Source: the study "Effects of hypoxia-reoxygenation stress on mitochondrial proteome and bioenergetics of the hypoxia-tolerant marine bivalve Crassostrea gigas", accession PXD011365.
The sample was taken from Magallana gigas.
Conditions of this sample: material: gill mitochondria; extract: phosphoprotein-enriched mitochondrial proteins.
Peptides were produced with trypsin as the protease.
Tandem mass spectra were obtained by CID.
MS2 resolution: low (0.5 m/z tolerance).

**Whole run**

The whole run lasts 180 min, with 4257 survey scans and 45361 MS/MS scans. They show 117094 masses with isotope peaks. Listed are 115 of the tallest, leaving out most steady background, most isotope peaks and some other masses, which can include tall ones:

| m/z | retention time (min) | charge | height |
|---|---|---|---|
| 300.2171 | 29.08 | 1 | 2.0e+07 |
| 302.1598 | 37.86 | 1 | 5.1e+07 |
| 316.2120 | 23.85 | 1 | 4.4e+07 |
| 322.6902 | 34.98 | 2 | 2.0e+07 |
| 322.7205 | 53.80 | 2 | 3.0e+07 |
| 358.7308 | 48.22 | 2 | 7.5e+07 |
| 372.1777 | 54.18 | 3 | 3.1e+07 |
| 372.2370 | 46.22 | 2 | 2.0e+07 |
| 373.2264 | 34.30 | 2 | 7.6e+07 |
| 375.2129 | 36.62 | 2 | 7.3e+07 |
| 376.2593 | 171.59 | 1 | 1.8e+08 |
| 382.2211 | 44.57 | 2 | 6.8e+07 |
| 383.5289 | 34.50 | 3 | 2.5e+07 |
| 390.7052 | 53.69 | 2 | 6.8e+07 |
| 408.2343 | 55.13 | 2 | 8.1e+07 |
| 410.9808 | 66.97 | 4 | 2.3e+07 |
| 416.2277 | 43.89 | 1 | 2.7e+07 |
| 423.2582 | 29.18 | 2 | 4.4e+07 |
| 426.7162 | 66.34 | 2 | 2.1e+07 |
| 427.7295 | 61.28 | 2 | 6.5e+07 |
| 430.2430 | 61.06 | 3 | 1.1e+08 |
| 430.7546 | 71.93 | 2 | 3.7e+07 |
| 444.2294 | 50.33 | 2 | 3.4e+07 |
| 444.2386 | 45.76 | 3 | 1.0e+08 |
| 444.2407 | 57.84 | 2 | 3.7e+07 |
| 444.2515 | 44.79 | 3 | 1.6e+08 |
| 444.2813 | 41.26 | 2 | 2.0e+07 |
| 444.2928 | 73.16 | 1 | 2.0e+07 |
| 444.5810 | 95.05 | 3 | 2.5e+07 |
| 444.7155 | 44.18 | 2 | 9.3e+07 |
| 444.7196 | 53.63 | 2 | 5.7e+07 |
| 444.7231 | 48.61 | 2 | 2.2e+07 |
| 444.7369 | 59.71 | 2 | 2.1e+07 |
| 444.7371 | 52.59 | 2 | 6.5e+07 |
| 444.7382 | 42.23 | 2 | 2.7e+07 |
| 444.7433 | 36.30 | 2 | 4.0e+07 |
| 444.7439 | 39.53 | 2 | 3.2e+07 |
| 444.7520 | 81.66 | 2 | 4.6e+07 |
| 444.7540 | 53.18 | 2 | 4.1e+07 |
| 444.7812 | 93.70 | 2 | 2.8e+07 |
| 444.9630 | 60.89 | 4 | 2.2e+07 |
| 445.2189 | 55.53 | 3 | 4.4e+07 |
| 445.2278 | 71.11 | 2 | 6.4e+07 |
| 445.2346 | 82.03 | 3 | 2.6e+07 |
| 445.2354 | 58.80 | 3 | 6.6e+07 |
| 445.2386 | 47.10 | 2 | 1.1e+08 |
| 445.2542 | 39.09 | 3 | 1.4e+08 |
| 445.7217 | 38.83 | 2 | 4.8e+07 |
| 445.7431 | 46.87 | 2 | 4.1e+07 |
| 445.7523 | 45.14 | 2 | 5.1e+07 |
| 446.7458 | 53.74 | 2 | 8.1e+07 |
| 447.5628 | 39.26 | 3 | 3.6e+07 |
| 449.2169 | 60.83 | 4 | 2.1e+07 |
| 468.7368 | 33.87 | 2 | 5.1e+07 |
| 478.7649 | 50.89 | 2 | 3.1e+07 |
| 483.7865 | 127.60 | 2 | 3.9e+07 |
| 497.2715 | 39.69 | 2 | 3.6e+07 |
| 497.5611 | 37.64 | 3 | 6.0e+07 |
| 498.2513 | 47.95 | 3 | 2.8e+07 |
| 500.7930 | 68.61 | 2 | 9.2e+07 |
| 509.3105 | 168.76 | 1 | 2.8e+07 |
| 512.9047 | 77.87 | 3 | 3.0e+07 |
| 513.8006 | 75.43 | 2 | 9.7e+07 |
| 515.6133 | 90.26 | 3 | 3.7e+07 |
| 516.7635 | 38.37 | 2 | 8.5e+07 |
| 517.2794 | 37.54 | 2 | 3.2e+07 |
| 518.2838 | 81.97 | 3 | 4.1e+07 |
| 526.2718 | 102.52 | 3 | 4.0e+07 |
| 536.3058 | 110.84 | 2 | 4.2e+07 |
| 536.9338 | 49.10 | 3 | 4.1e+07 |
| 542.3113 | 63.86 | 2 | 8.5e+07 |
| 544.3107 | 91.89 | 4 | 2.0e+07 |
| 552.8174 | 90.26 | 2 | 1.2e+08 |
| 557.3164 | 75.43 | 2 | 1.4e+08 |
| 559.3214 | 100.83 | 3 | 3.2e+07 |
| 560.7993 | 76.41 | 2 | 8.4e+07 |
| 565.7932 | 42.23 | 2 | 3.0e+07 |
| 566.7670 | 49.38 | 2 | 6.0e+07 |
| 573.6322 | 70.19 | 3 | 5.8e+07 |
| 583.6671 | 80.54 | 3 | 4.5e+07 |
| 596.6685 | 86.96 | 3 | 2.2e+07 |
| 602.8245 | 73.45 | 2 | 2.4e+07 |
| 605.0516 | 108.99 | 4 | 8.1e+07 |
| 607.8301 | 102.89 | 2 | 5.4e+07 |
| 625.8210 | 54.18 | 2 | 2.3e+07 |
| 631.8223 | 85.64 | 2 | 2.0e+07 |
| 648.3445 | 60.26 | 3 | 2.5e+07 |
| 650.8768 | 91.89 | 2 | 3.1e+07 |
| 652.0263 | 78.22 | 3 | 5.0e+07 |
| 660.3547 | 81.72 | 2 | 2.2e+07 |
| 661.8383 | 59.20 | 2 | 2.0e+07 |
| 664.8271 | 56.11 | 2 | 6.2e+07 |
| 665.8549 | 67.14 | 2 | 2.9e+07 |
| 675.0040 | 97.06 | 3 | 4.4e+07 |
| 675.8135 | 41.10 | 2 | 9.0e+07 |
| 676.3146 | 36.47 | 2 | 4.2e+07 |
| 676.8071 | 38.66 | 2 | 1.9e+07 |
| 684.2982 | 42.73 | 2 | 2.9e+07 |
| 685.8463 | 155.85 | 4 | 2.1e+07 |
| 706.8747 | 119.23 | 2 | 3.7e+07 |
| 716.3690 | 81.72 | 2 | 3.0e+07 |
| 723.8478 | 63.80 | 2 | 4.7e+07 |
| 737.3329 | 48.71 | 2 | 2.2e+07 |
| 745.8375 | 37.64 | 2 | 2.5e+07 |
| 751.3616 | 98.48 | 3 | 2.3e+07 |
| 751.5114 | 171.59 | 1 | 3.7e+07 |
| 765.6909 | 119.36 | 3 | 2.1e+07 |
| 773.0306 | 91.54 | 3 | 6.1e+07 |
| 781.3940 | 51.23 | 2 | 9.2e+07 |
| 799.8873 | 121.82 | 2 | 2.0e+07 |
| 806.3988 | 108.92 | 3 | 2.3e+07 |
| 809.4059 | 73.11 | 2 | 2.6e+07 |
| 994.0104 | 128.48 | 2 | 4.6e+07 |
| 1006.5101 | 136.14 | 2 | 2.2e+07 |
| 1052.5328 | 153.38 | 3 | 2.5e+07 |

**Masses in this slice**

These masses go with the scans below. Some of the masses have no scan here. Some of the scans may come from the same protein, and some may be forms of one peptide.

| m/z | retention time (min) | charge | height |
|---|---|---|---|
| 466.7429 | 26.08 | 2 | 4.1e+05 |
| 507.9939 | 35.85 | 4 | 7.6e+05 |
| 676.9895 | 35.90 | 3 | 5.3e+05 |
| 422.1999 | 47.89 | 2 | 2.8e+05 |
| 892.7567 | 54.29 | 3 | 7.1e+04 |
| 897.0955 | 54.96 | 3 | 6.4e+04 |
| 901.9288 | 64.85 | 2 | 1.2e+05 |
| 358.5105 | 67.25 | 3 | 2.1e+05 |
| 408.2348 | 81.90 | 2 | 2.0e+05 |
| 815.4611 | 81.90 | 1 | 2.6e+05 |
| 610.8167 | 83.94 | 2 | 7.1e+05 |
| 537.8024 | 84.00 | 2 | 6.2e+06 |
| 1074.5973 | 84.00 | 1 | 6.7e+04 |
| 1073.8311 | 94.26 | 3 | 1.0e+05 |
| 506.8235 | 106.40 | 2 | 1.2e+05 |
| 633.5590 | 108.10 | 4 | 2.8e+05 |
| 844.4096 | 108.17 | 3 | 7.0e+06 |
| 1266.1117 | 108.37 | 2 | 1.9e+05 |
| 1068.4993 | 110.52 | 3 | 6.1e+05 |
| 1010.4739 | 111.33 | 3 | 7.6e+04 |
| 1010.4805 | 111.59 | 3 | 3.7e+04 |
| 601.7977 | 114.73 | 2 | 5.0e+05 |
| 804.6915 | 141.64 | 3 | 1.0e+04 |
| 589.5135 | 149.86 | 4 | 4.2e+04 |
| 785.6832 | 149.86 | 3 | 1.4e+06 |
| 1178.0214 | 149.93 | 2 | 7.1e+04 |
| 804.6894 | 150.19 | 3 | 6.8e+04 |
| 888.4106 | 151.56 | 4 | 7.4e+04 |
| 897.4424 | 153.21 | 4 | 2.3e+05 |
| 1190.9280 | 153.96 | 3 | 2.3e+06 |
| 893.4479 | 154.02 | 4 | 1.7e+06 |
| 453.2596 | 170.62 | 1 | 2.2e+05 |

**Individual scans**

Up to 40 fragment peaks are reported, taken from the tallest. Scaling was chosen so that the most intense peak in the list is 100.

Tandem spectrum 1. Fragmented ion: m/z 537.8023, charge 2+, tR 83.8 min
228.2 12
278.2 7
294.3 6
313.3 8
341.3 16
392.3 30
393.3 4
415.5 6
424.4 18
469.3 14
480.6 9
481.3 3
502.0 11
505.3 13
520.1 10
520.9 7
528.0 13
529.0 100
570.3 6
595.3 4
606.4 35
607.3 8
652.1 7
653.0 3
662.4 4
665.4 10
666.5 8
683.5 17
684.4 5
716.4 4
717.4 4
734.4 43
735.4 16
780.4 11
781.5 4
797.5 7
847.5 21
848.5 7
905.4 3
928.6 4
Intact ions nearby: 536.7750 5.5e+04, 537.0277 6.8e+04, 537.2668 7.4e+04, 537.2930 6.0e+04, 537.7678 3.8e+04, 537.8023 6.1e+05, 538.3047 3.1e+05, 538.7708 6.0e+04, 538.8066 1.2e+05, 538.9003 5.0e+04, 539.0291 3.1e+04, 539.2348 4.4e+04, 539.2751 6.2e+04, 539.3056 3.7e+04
Assignment: GGILQTLNMK - 0.99
From: Isocitrate dehydrogenase [NAD] subunit, mitochondrial (CGI_10026892, K1QVI0, Magallana gigas)
What each peak is: 228.2 b3, 278.2 y2, 313.3 a4, 341.3 b4, 392.3 y3, 393.3 y3 13C, 424.4 y7++, 469.3 b5, 505.3 y4, 529.0 precursor-H2O++, 570.3 b6, 606.4 y5, 607.3 y5 13C, 665.4 b7-H2O, 683.5 b7, 684.4 b7 13C, 716.4 y6-H2O, 717.4 y6-NH3, 734.4 y6, 735.4 y6 13C, 780.4 b8-NH3, 781.5 b8-NH3 13C, 797.5 b8, 847.5 y7, 848.5 y7 13C, 928.6 b9

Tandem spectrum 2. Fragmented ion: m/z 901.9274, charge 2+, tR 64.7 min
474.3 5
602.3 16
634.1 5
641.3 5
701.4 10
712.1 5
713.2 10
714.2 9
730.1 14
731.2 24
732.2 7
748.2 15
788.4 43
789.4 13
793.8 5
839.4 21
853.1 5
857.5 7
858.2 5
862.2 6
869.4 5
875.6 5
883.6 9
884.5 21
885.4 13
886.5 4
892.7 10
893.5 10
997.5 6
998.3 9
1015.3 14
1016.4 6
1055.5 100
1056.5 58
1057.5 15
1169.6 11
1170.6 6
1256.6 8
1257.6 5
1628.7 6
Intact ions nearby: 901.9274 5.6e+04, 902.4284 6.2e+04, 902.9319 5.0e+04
Assignment: TDESNSNPGLSVQEAVR - 0.99
From: a variant or close relative of Zinc transporter 2 (A0A8W8N9K7, Magallana gigas)
What each peak is: 474.3 y4, 602.3 y5, 634.1 b6, 701.4 y6, 731.2 b7-NH3, 732.2 b7-NH3 13C, 748.2 b7, 788.4 y7, 789.4 y7 13C, 793.8 y15++, 884.5 y8-NH3, 885.4 y8-NH3 13C, 892.7 precursor-H2O++, 998.3 b10-NH3, 1015.3 b10, 1016.4 b10 13C, 1055.5 y10, 1056.5 y10 13C, 1169.6 y11, 1170.6 y11 13C, 1256.6 y12, 1257.6 y12 13C, 1628.7 b16

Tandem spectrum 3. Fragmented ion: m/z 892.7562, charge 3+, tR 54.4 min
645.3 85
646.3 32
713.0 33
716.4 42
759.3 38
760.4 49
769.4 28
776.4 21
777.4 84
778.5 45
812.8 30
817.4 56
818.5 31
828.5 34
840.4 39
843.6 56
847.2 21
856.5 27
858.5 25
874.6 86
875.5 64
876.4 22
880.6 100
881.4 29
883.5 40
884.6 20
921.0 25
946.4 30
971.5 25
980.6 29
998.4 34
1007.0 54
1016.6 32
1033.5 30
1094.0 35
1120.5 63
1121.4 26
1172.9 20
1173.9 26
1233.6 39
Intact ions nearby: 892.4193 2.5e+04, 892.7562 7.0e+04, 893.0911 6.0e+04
Assignment: AGTTC[Carbamidomethyl]NNAETTHAILSSETAPNSTVK with an M+1 precursor - 0.85
From: Uncharacterized protein (CGI_10008959, K1PK76, Magallana gigas)
What each peak is: 645.3 y6, 646.3 y6 13C, 716.4 y7, 812.8 b16-H2O++, 817.4 y8, 818.5 y8 13C, 828.5 y16++, 856.5 b17-H2O++, 921.0 b18-H2O++, 946.4 y9, 971.5 b19-H2O++, 980.6 b19++, 1033.5 y10, 1120.5 y11, 1172.9 y22++, 1233.6 y12

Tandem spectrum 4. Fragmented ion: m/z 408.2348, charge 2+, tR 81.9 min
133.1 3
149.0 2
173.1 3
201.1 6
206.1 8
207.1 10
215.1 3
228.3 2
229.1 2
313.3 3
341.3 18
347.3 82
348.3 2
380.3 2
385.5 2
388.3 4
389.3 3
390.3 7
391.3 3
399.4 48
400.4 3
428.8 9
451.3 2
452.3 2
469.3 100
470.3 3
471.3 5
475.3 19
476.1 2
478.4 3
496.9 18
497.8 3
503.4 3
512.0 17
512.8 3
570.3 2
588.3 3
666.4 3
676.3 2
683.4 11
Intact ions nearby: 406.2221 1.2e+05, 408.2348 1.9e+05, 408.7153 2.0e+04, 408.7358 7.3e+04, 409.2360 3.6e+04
Relative to scan 1, this peptide measures about 259.13 Da lighter. The peaks in common include scan 1's b4, b5 and b7. Moved by the same mass: that scan's y3 to 133.1 (y1 here), y5 to 347.3 (y3 here), y6 to 475.3 (y4 here), y7 to 588.3 (y5 here).
Assignment: GGILQTLN - 0.99
From: Isocitrate dehydrogenase [NAD] subunit, mitochondrial (CGI_10026892, K1QVI0, Magallana gigas)
What each peak is: 133.1 y1, 341.3 b4, 347.3 y3, 399.4 precursor-H2O++, 451.3 b5-H2O, 452.3 b5-NH3, 469.3 b5, 470.3 b5 13C, 475.3 y4, 476.1 y4 13C, 588.3 y5, 666.4 b7-NH3, 683.4 b7

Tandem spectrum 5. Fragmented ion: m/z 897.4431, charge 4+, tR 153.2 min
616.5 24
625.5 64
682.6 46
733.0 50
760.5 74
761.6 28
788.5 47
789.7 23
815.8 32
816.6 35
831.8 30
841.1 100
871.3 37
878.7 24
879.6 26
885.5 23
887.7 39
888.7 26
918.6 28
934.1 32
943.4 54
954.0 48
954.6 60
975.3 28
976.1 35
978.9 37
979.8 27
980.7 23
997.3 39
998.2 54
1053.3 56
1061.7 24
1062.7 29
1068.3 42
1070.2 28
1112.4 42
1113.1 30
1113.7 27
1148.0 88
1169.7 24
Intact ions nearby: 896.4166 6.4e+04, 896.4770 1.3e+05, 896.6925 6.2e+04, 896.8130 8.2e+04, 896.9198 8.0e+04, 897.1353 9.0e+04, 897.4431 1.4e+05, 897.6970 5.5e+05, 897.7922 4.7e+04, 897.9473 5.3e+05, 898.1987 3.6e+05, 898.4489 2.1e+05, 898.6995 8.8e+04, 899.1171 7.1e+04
Assignment: DVFQAAGVPVKFEEIYLSETNPSM[Oxidation]SANLDTAVK - 0.90
From: Isocitrate dehydrogenase [NAD] subunit, mitochondrial (CGI_10026892, K1QVI0, Magallana gigas)
What each peak is: 760.5 y7, 761.6 y7 13C, 788.5 b8, 789.7 b8 13C, 841.1 y16++, 885.5 b9, 918.6 y9, 934.1 y25+++, 954.0 b17++, 1113.1 b20++, 1169.7 b21++

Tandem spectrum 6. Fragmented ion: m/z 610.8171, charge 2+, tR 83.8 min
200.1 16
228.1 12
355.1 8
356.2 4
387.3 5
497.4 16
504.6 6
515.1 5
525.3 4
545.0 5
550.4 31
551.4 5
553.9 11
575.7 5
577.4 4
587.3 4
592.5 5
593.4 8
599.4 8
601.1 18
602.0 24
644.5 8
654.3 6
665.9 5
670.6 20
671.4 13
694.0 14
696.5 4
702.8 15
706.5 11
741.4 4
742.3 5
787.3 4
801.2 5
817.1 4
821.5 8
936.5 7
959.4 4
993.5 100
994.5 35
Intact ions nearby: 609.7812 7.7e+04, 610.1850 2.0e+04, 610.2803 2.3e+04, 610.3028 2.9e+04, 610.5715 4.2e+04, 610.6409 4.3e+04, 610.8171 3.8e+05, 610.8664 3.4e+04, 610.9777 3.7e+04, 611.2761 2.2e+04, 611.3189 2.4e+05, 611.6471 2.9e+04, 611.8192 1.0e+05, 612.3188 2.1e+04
Assignment: NIGDDGVYLVR - 0.99
From: Uncharacterized protein (A0A8W8IGZ7, Magallana gigas)
What each peak is: 200.1 a2, 228.1 b2, 387.3 y3, 497.4 y9++, 515.1 b5, 550.4 y4, 551.4 y4 13C, 553.9 y10++, 602.0 precursor-H2O++, 654.3 b7-NH3, 706.5 y6, 821.5 y7, 936.5 y8, 993.5 y9, 994.5 y9 13C

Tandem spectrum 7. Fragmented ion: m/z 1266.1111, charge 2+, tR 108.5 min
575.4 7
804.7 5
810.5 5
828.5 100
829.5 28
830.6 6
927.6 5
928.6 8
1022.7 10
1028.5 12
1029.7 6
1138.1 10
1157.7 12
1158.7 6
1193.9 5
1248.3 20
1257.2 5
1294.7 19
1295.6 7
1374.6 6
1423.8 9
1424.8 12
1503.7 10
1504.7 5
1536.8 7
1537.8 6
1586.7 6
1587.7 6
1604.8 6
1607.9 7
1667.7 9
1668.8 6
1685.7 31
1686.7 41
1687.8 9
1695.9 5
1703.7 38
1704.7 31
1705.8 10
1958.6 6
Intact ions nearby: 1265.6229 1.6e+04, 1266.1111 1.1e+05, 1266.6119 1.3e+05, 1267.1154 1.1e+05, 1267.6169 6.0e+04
Assignment: EQTEGEYSALEHETVPGVVESLK - 0.90
From: Isocitrate dehydrogenase [NAD] subunit, mitochondrial (CGI_10026892, K1QVI0, Magallana gigas)
What each peak is: 575.4 y5, 804.7 y15++, 810.5 y8-H2O, 828.5 y8, 829.5 y8 13C, 927.6 y9, 1022.7 y19++, 1028.5 y10 or b19++, 1157.7 y11, 1158.7 y11 13C, 1257.2 precursor-H2O++, 1294.7 y12, 1295.6 y12 13C, 1374.6 b12, 1423.8 y13, 1503.7 b13, 1504.7 b13 13C, 1536.8 y14, 1537.8 y14 13C, 1586.7 b14-H2O, 1604.8 b14, 1607.9 y15, 1685.7 b15-H2O, 1686.7 b15-NH3, 1687.8 b15-NH3 13C, 1703.7 b15, 1704.7 b15 13C

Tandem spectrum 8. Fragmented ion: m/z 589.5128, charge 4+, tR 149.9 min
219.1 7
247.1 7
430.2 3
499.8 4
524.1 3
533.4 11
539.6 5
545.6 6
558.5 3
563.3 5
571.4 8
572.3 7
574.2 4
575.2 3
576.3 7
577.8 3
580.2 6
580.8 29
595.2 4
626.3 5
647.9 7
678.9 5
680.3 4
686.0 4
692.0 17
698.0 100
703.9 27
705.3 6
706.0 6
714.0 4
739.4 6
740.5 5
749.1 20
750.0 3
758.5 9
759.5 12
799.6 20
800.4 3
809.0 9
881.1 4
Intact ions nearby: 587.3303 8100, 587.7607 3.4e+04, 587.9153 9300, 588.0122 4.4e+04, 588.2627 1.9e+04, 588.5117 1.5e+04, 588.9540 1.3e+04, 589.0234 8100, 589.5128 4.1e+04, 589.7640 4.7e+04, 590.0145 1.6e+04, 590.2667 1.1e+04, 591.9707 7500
Assignment: DMGGYAYTSDFTHAVIDNLQH - 0.99
From: Isocitrate dehydrogenase [NAD] subunit, mitochondrial (CGI_10026892, K1QVI0, Magallana gigas)
What each peak is: 219.1 a2, 247.1 b2, 533.4 y14+++, 595.2 b6, 626.3 y5, 647.9 y11++, 698.0 y19-H2O+++, 703.9 y19+++, 739.4 y6, 749.1 y13++, 758.5 b7, 759.5 b14++, 799.6 y14++, 809.0 b15++, 881.1 y15++

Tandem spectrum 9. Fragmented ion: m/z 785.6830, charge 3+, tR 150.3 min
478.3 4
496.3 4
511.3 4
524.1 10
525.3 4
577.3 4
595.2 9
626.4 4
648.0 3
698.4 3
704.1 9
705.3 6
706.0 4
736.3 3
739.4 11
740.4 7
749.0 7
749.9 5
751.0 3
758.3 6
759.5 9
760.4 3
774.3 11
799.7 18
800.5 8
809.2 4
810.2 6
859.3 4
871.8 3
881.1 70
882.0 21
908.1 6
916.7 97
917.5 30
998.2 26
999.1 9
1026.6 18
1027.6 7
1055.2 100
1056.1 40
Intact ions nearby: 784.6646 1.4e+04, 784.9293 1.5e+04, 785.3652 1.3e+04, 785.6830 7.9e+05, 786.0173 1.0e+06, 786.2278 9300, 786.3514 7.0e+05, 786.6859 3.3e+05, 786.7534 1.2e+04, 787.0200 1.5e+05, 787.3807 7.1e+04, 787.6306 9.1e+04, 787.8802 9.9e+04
Same neutral mass as scan 8, in a different charge state and at about the same time. Shared peaks include scan 8's b14++, y5, y6, y11++, y13++, y14++, y15++ and y19+++.
Assignment: DMGGYAYTSDFTHAVIDNLQH - 0.99
From: Isocitrate dehydrogenase [NAD] subunit, mitochondrial (CGI_10026892, K1QVI0, Magallana gigas)
What each peak is: 511.3 y4, 524.1 b5, 525.3 b5 13C, 577.3 b6-H2O, 595.2 b6, 626.4 y5, 648.0 y11++, 704.1 y19+++, 739.4 y6, 740.4 y6 13C, 749.0 y13++, 758.3 b7, 759.5 b14++, 799.7 y14++, 859.3 b8, 881.1 y15++, 916.7 y16++, 998.2 y17++, 1026.6 y18++, 1055.2 y19++

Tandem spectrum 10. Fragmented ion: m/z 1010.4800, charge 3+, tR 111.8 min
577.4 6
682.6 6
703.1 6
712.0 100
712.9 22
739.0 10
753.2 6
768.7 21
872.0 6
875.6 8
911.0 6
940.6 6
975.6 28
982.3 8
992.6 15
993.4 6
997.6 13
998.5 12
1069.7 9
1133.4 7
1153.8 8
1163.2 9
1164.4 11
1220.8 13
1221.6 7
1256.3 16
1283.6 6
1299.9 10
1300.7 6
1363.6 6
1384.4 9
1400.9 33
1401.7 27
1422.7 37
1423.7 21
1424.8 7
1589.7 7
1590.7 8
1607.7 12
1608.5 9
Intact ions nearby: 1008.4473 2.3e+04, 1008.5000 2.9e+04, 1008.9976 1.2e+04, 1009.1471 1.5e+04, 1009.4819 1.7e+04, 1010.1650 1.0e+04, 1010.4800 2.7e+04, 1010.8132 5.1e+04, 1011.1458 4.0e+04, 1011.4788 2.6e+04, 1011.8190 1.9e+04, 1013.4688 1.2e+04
Assignment: TQDSSADSC[Carbamidomethyl]QTVTLIPGDGVGPELMHSVK - 0.90
From: Isocitrate dehydrogenase [NAD] subunit, mitochondrial (CGI_10026892, K1QVI0, Magallana gigas)
What each peak is: 577.4 y11++, 703.1 y14-H2O++, 712.0 y14++, 739.0 b14-H2O++, 768.7 y15++, 875.6 y17++, 940.6 y8, 975.6 y19++, 997.6 y9, 1163.2 y22++, 1164.4 b11-NH3, 1220.8 y23++, 1256.3 y24++, 1299.9 y25++, 1363.6 b13-H2O, 1400.9 y27++, 1422.7 y14, 1423.7 y14 13C, 1589.7 b15-H2O, 1590.7 b15-NH3, 1607.7 b15, 1608.5 b15 13C

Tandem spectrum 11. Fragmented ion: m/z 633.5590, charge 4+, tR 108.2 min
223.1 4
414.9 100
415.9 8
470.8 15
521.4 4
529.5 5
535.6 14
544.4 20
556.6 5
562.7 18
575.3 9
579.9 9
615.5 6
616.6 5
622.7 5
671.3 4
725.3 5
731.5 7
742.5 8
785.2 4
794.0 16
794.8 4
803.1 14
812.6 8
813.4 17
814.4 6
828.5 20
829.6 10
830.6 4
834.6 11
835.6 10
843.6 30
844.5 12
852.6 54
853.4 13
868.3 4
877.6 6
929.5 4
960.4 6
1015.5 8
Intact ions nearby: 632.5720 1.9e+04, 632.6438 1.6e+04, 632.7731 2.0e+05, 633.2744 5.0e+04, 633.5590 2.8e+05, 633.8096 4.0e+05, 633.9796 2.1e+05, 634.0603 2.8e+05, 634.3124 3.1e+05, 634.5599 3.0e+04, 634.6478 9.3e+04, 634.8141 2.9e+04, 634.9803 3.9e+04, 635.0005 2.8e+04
Assignment: EQTEGEYSALEHETVPGVVESLK - 0.90
From: Isocitrate dehydrogenase [NAD] subunit, mitochondrial (CGI_10026892, K1QVI0, Magallana gigas)
What each peak is: 414.9 y8++, 575.3 y5, 725.3 y20+++, 731.5 y7, 794.0 b14-H2O++, 803.1 b14++, 828.5 y8, 829.6 y8 13C, 843.6 b15-H2O++, 852.6 b15++

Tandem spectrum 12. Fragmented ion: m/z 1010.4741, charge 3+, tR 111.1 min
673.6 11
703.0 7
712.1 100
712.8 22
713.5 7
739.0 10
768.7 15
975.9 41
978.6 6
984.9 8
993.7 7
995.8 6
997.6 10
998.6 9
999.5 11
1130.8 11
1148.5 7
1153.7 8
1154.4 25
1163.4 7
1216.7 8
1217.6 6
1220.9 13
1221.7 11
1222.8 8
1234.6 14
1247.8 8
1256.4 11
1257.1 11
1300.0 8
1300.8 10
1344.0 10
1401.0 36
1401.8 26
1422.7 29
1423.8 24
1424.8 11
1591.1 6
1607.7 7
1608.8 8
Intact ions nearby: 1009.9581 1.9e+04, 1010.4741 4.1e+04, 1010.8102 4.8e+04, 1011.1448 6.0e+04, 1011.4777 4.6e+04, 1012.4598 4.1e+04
The same precursor as scan 10. Recurring here: scan 10's y14, y14++, y15++, y19++, y23++, y24++, y25++ and y27++.
Assignment: TQDSSADSC[Carbamidomethyl]QTVTLIPGDGVGPELMHSVK - 0.90
From: Isocitrate dehydrogenase [NAD] subunit, mitochondrial (CGI_10026892, K1QVI0, Magallana gigas)
What each peak is: 703.0 y14-H2O++, 712.1 y14++, 739.0 b14-H2O++, 768.7 y15++, 975.9 y19++, 997.6 y9, 1153.7 y11, 1220.9 y23++, 1256.4 y24++, 1300.0 y25++, 1401.0 y27++, 1422.7 y14, 1423.8 y14 13C, 1607.7 b15, 1608.8 b15 13C

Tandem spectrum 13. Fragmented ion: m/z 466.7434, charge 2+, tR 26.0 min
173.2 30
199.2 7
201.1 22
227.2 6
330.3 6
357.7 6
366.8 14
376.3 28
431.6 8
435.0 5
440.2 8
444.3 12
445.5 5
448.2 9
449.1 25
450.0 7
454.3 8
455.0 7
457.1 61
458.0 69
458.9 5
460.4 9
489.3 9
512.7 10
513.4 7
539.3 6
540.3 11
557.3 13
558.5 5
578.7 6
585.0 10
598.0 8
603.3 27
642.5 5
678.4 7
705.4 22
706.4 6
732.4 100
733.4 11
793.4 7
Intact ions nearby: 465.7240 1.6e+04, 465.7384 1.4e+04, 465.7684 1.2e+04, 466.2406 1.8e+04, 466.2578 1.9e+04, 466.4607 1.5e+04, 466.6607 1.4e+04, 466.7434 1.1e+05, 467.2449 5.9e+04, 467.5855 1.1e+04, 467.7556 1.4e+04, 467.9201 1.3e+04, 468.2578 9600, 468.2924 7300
Assignment: SIENINSR - 0.98
From: Large ribosomal subunit protein eL30 (A0A8W8NG46, Magallana gigas)
What each peak is: 173.2 a2, 201.1 b2, 330.3 b3, 366.8 y6++, 376.3 y3, 444.3 b4, 445.5 b4 13C, 458.0 precursor-H2O++, 489.3 y4, 539.3 b5-H2O, 540.3 b5-NH3, 557.3 b5, 558.5 b5 13C, 603.3 y5, 732.4 y6, 733.4 y6 13C

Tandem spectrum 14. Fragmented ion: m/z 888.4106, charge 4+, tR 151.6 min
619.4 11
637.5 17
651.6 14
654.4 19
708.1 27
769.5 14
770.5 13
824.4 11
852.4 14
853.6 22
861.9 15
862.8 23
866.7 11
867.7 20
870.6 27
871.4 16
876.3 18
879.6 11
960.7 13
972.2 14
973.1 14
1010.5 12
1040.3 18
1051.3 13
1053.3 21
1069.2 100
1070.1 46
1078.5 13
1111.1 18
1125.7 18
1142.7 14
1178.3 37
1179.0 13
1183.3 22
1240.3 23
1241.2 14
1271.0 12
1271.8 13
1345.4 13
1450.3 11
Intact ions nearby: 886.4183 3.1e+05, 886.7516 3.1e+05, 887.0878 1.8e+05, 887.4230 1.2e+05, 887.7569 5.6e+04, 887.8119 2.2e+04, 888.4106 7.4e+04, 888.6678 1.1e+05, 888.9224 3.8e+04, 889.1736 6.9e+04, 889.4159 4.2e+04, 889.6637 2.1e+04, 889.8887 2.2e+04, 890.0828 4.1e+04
Assignment: [Acetyl]-SEHKIPQPLDNIGC[Carbamidomethyl]QDLLQEDYSHC[Carbamidomethyl]GWLR - 0.85
From: Uncharacterized protein (A0A8W8IGZ7, Magallana gigas)
What each peak is: 619.4 b5-H2O, 637.5 b5, 651.6 b11++, 708.1 b12++, 879.6 b22+++, 960.7 y15++, 1051.3 b18++, 1069.2 y17++, 1078.5 y8, 1125.7 y18++, 1240.3 y20++, 1345.4 y22++

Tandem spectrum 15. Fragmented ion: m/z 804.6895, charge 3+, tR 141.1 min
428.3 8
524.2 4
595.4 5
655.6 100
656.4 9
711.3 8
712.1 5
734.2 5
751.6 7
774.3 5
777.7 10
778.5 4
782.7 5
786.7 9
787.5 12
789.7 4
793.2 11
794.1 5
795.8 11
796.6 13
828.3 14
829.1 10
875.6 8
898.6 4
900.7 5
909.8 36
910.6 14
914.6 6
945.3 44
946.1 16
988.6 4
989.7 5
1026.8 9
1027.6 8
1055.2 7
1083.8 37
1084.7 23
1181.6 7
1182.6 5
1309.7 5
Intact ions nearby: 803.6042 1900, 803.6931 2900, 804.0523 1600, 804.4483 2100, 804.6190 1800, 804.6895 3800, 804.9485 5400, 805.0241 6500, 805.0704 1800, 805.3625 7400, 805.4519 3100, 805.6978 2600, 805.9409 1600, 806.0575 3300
Assignment: DMGGYAYTSDFTHAVIDNLQH[Carbamidomethyl] - 0.45; DMGGYAYTSDFTHAVID[Carbamidomethyl]NLQH - 0.25
Same sequence; the site is what is uncertain.
From: Isocitrate dehydrogenase [NAD] subunit, mitochondrial (CGI_10026892, K1QVI0, Magallana gigas), if the peptide is right
What each peak is (best match): 524.2 b5, 595.4 b6, 655.6 b12++, 777.7 y13++, 796.6 y6, 828.3 y14++, 909.8 y15++, 945.3 y16++, 1026.8 y17++, 1055.2 y18++, 1083.8 y19++

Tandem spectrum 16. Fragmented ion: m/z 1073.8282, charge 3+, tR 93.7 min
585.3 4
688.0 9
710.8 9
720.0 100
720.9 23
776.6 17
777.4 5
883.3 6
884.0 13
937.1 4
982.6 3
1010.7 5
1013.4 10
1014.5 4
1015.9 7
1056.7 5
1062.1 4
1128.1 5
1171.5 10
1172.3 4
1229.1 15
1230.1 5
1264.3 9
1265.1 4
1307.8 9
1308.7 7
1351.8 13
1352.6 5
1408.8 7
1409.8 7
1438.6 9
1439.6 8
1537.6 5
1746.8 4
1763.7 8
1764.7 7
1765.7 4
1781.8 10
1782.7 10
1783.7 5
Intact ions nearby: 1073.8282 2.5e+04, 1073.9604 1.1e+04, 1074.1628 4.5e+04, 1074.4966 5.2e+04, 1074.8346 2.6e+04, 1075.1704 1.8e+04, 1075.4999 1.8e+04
Assignment: SSTQDSSADSC[Carbamidomethyl]QTVTLIPGDGVGPELM[Oxidation]HSVK - 0.90
From: Isocitrate dehydrogenase [NAD] subunit, mitochondrial (CGI_10026892, K1QVI0, Magallana gigas)
What each peak is: 585.3 y11++, 720.0 y14++, 776.6 y15++, 1013.4 y9, 1014.5 y9 13C, 1015.9 y29+++, 1171.5 y22++, 1264.3 y24++, 1307.8 y25++, 1408.8 y27++, 1438.6 y14, 1439.6 y14 13C, 1763.7 b17-H2O, 1781.8 b17, 1782.7 b17 13C

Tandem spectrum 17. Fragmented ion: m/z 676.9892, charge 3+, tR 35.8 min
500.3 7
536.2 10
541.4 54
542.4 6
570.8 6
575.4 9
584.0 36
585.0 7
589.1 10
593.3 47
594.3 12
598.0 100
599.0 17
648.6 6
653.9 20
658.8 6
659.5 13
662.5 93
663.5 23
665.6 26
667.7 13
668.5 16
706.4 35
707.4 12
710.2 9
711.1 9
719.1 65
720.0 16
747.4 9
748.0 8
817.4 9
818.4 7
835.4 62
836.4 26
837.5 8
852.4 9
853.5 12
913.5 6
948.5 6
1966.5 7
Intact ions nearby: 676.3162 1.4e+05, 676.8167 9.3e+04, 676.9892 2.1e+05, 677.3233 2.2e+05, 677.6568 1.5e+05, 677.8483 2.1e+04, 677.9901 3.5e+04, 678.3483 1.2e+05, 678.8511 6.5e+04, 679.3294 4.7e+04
Assignment: TGVHHYTGNNIELGTAC[Carbamidomethyl]GK - 0.99
From: Large ribosomal subunit protein eL30 (A0A8W8NG46, Magallana gigas)
What each peak is: 536.2 y5, 541.4 b10++, 589.1 y11++ or b11-H2O++, 593.3 y6, 594.3 y6 13C, 598.0 b11++, 658.8 y13-H2O++, 662.5 b12++, 667.7 y13++, 706.4 y7, 707.4 y7 13C, 710.2 b13-H2O++ or b13-NH3++, 719.1 b13++, 747.4 b14++, 817.4 y8-H2O, 835.4 y8, 836.4 y8 13C, 853.5 b8, 913.5 b17++, 948.5 y9

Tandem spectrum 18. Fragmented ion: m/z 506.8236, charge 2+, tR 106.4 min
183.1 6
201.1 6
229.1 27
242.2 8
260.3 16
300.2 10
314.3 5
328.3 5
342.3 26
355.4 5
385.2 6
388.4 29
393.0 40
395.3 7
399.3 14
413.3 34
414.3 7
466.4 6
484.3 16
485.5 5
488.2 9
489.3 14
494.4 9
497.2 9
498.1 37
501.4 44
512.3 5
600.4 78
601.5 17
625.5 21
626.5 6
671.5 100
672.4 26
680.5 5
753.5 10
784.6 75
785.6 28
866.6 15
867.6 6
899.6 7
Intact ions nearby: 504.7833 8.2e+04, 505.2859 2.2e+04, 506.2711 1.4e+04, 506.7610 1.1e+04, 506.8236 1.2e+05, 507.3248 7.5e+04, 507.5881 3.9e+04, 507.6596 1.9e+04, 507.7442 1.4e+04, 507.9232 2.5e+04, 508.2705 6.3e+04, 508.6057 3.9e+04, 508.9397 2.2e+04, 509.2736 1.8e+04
Assignment: LDIAVLQIK - 0.99
From: Uncharacterized protein (CGI_10008959, K1PK76, Magallana gigas)
What each peak is: 201.1 a2, 229.1 b2, 242.2 y2-H2O, 260.3 y2, 314.3 a3, 342.3 b3, 385.2 a4, 388.4 y3, 393.0 y7++, 395.3 b4-H2O, 413.3 b4, 414.3 b4 13C, 484.3 y4-NH3 or a5, 494.4 b5-H2O, 498.1 precursor-H2O++, 501.4 y4, 512.3 b5, 600.4 y5, 601.5 y5 13C, 625.5 b6, 626.5 b6 13C, 671.5 y6, 672.4 y6 13C, 753.5 b7, 784.6 y7, 785.6 y7 13C, 866.6 b8, 867.6 b8 13C, 899.6 y8

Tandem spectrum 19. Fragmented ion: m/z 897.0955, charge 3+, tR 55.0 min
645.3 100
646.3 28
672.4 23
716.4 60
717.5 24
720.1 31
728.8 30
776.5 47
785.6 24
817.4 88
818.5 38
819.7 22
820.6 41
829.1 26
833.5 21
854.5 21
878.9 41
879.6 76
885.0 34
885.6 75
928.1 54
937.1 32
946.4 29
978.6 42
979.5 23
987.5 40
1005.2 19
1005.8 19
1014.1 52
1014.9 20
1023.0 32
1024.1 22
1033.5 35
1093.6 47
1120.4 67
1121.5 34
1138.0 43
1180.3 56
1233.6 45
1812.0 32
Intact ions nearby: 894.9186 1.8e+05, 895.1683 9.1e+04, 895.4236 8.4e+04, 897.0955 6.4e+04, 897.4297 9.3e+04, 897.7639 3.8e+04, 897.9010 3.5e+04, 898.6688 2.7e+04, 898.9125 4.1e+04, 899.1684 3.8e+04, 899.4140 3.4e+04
Assignment: AGTTC[Propionamide]NNAETTHAILSSETAPNSTVK - 0.35
From: Uncharacterized protein (CGI_10008959, K1PK76, Magallana gigas), if the peptide is right
What each peak is: 645.3 y6, 646.3 y6 13C, 672.4 b13++, 716.4 y7, 717.5 y7 13C, 728.8 b14++, 776.5 b15-H2O++, 785.6 b15++, 817.4 y8, 818.5 y8 13C, 829.1 b16++, 854.5 y24+++, 878.9 y17++, 928.1 b18-H2O++, 937.1 b18++, 946.4 y9, 987.5 b19++, 1014.1 b20-H2O++, 1023.0 b20++, 1033.5 y10, 1120.4 y11, 1121.5 y11 13C, 1180.3 y22++, 1233.6 y12

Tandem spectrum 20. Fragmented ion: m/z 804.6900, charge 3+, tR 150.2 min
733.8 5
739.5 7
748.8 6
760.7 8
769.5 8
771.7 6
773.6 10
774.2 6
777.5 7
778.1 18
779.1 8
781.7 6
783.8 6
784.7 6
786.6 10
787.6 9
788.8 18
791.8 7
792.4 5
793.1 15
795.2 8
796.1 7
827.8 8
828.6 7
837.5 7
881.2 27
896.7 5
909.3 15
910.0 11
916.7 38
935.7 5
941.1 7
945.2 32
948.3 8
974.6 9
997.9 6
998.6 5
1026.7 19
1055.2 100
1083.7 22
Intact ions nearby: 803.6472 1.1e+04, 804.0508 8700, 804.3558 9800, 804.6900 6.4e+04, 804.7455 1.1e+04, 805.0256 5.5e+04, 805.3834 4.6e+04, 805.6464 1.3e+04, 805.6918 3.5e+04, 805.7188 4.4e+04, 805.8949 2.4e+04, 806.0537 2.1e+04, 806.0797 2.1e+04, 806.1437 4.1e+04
Assignment: DMGGYAYTSDFTH[Carbamidomethyl]AVIDNLQH - 0.30; DMGGYAYTSD[Carbamidomethyl]FTHAVIDNLQH - 0.15; DMGGYAYTSDFTHAVIDNLQH[Carbamidomethyl] - 0.10; DMGGYAYTSDFTHAVID[Carbamidomethyl]NLQH - 0.05
Same sequence; the site is what is uncertain.
From: Isocitrate dehydrogenase [NAD] subunit, mitochondrial (CGI_10026892, K1QVI0, Magallana gigas), if the peptide is right
What each peak is (best match): 739.5 y6, 777.5 y13++, 909.3 y8 or y15++, 945.2 y16++, 1026.7 y17++, 1055.2 y18++, 1083.7 y19++

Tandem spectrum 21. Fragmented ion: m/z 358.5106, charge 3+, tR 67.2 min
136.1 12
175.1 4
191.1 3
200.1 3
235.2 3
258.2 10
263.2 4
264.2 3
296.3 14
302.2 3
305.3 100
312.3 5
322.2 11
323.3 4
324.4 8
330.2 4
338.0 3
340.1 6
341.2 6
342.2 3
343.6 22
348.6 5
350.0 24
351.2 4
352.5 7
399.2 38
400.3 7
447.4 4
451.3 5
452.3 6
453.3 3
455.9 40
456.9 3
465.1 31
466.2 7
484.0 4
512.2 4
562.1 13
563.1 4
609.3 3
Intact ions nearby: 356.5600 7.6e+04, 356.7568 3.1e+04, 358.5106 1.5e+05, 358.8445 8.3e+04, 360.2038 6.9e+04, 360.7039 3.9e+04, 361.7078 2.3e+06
Assignment: YWDPLSHR - 0.99
From: Uncharacterized protein (CGI_10008959, K1PK76, Magallana gigas)
What each peak is: 136.1 Y immonium, 175.1 y1, 296.3 y5-H2O++, 305.3 y5++, 312.3 y2, 322.2 a2, 350.0 b2, 399.2 y3, 400.3 y3 13C, 455.9 y7++, 465.1 b3, 466.2 b3 13C, 512.2 y4, 562.1 b4, 563.1 b4 13C, 609.3 y5

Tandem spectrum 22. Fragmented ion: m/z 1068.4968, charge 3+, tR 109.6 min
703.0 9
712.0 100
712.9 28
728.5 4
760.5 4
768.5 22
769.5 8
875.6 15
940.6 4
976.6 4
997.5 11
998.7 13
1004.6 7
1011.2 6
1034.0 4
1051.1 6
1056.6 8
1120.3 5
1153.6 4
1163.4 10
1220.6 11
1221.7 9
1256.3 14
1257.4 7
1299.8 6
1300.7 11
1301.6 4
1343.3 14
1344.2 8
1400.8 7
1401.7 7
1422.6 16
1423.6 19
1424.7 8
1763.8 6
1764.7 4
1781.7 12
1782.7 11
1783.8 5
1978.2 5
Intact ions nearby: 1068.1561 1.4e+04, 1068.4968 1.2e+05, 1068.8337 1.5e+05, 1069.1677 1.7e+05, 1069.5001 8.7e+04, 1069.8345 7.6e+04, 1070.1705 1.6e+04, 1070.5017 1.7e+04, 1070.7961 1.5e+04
Relative to scan 16, the neutral mass is about 15.99 Da lighter. The peaks in common include scan 16's b17. Moved by the same mass, divided by the ion's charge: that scan's y9 to 997.5, y14 to 1422.6, y14++ to 712.0, y15++ to 768.5, y22++ to 1163.4.
Assignment: SSTQDSSADSC[Carbamidomethyl]QTVTLIPGDGVGPELMHSVK - 0.90
From: Isocitrate dehydrogenase [NAD] subunit, mitochondrial (CGI_10026892, K1QVI0, Magallana gigas)
What each peak is: 712.0 y14++, 768.5 y15++, 875.6 y17++, 940.6 y8, 997.5 y9, 1153.6 y11, 1163.4 y22++, 1220.6 y23++, 1256.3 y24++, 1299.8 y25++, 1343.3 y26++, 1400.8 y27++, 1422.6 y14, 1763.8 b17-H2O, 1764.7 b17-H2O 13C, 1781.7 b17, 1782.7 b17 13C

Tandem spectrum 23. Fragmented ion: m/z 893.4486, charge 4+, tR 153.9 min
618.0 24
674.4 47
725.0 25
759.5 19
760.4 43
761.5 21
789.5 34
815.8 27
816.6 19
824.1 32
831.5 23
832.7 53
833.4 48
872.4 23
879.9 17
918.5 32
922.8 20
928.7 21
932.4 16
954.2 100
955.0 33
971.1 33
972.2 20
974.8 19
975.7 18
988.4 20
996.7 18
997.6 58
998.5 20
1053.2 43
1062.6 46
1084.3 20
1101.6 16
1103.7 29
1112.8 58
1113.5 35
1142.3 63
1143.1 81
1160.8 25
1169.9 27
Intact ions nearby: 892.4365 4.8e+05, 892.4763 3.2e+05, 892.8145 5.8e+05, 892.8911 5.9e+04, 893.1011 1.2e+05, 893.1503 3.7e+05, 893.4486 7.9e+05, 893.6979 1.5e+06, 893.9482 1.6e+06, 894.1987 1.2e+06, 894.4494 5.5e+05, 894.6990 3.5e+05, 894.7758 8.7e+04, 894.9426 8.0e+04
Compared with scan 5, the neutral mass is about 15.98 Da lighter. Recurring here: scan 5's b17++, b21++, y7 and y9. Moved by the same mass, divided by the ion's charge: that scan's y16++ to 832.7, y25+++ to 928.7.
Assignment: DVFQAAGVPVKFEEIYLSETNPSMSANLDTAVK - 0.90
From: Isocitrate dehydrogenase [NAD] subunit, mitochondrial (CGI_10026892, K1QVI0, Magallana gigas)
What each peak is: 674.4 y13++, 725.0 y14++, 759.5 b14++, 760.4 y7, 761.5 y7 13C, 789.5 y15++, 831.5 y8, 832.7 y16++, 918.5 y9, 928.7 y25+++, 954.2 b17++, 971.1 y18++, 997.6 b18++, 1103.7 b20-H2O++, 1112.8 b20++ or b11, 1160.8 b21-H2O++, 1169.9 b21++

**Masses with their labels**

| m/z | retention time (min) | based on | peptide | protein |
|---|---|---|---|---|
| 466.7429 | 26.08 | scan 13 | SIENINSR | Large ribosomal subunit protein eL30 (A0A8W8NG46) |
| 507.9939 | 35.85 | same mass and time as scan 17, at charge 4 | TGVHHYTGNNIELGTAC[Carbamidomethyl]GK | Large ribosomal subunit protein eL30 (A0A8W8NG46) |
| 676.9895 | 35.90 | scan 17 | TGVHHYTGNNIELGTAC[Carbamidomethyl]GK | Large ribosomal subunit protein eL30 (A0A8W8NG46) |
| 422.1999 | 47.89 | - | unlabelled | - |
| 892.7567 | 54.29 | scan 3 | AGTTC[Carbamidomethyl]NNAETTHAILSSETAPNSTVK with an M+1 precursor | Uncharacterized protein (K1PK76) |
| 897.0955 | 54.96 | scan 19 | AGTTC[Propionamide]NNAETTHAILSSETAPNSTVK (only a guess) | Uncharacterized protein (K1PK76), if the peptide is right |
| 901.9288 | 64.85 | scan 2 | TDESNSNPGLSVQEAVR | a variant or close relative of Zinc transporter 2 (A0A8W8N9K7) |
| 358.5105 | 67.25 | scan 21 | YWDPLSHR | Uncharacterized protein (K1PK76) |
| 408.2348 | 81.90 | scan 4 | GGILQTLN | Isocitrate dehydrogenase [NAD] subunit, mitochondrial (K1QVI0) |
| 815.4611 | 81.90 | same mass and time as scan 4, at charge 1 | GGILQTLN | Isocitrate dehydrogenase [NAD] subunit, mitochondrial (K1QVI0) |
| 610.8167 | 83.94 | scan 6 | NIGDDGVYLVR | Uncharacterized protein (A0A8W8IGZ7) |
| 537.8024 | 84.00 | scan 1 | GGILQTLNMK | Isocitrate dehydrogenase [NAD] subunit, mitochondrial (K1QVI0) |
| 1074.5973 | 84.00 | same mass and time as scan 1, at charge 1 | GGILQTLNMK | Isocitrate dehydrogenase [NAD] subunit, mitochondrial (K1QVI0) |
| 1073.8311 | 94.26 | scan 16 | SSTQDSSADSC[Carbamidomethyl]QTVTLIPGDGVGPELM[Oxidation]HSVK | Isocitrate dehydrogenase [NAD] subunit, mitochondrial (K1QVI0) |
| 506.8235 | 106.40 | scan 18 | LDIAVLQIK | Uncharacterized protein (K1PK76) |
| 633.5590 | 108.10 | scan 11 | EQTEGEYSALEHETVPGVVESLK | Isocitrate dehydrogenase [NAD] subunit, mitochondrial (K1QVI0) |
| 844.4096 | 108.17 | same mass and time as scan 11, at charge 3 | EQTEGEYSALEHETVPGVVESLK | Isocitrate dehydrogenase [NAD] subunit, mitochondrial (K1QVI0) |
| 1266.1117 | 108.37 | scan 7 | EQTEGEYSALEHETVPGVVESLK | Isocitrate dehydrogenase [NAD] subunit, mitochondrial (K1QVI0) |
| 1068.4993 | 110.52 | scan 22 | SSTQDSSADSC[Carbamidomethyl]QTVTLIPGDGVGPELMHSVK | Isocitrate dehydrogenase [NAD] subunit, mitochondrial (K1QVI0) |
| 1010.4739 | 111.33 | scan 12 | TQDSSADSC[Carbamidomethyl]QTVTLIPGDGVGPELMHSVK | Isocitrate dehydrogenase [NAD] subunit, mitochondrial (K1QVI0) |
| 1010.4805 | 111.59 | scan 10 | TQDSSADSC[Carbamidomethyl]QTVTLIPGDGVGPELMHSVK | Isocitrate dehydrogenase [NAD] subunit, mitochondrial (K1QVI0) |
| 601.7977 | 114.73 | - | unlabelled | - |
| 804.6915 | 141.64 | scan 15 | DMGGYAYTSDFTHAVIDNLQH[Carbamidomethyl] (only a guess) | Isocitrate dehydrogenase [NAD] subunit, mitochondrial (K1QVI0), if the peptide is right |
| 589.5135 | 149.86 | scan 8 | DMGGYAYTSDFTHAVIDNLQH | Isocitrate dehydrogenase [NAD] subunit, mitochondrial (K1QVI0) |
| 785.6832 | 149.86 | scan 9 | DMGGYAYTSDFTHAVIDNLQH | Isocitrate dehydrogenase [NAD] subunit, mitochondrial (K1QVI0) |
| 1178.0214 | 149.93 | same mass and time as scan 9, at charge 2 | DMGGYAYTSDFTHAVIDNLQH | Isocitrate dehydrogenase [NAD] subunit, mitochondrial (K1QVI0) |
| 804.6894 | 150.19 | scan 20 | DMGGYAYTSDFTH[Carbamidomethyl]AVIDNLQH (only a guess) | Isocitrate dehydrogenase [NAD] subunit, mitochondrial (K1QVI0), if the peptide is right |
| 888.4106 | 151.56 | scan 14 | [Acetyl]-SEHKIPQPLDNIGC[Carbamidomethyl]QDLLQEDYSHC[Carbamidomethyl]GWLR | Uncharacterized protein (A0A8W8IGZ7) |
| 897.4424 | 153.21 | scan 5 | DVFQAAGVPVKFEEIYLSETNPSM[Oxidation]SANLDTAVK | Isocitrate dehydrogenase [NAD] subunit, mitochondrial (K1QVI0) |
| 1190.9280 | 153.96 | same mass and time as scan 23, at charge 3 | DVFQAAGVPVKFEEIYLSETNPSMSANLDTAVK | Isocitrate dehydrogenase [NAD] subunit, mitochondrial (K1QVI0) |
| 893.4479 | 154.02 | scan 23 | DVFQAAGVPVKFEEIYLSETNPSMSANLDTAVK | Isocitrate dehydrogenase [NAD] subunit, mitochondrial (K1QVI0) |
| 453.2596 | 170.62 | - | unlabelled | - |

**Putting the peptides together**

- Scans 1, 4, 5, 7, 8, 9, 10, 11, 12, 16, 22 and 23: 7 peptides of Isocitrate dehydrogenase [NAD] subunit, mitochondrial (CGI_10026892, K1QVI0, Magallana gigas). These scans cover residues 255-318, 339-348, 382-404 and 579-599 of its 599 residues. Scans 15 and 20 may belong here too.
- Scans 3, 18 and 21: 3 peptides of Uncharacterized protein (CGI_10008959, K1PK76, Magallana gigas). These scans cover residues 355-363, 410-417 and 657-682 of its 697 residues. Scan 19 may belong here too.
- Scans 6 and 14: 2 peptides of Uncharacterized protein (A0A8W8IGZ7, Magallana gigas). These scans cover residues 2-30 and 346-356 of its 428 residues.
- Scans 13 and 17: 2 peptides of Large ribosomal subunit protein eL30 (A0A8W8NG46, Magallana gigas). These scans cover residues 34-41 and 93-111 of its 139 residues.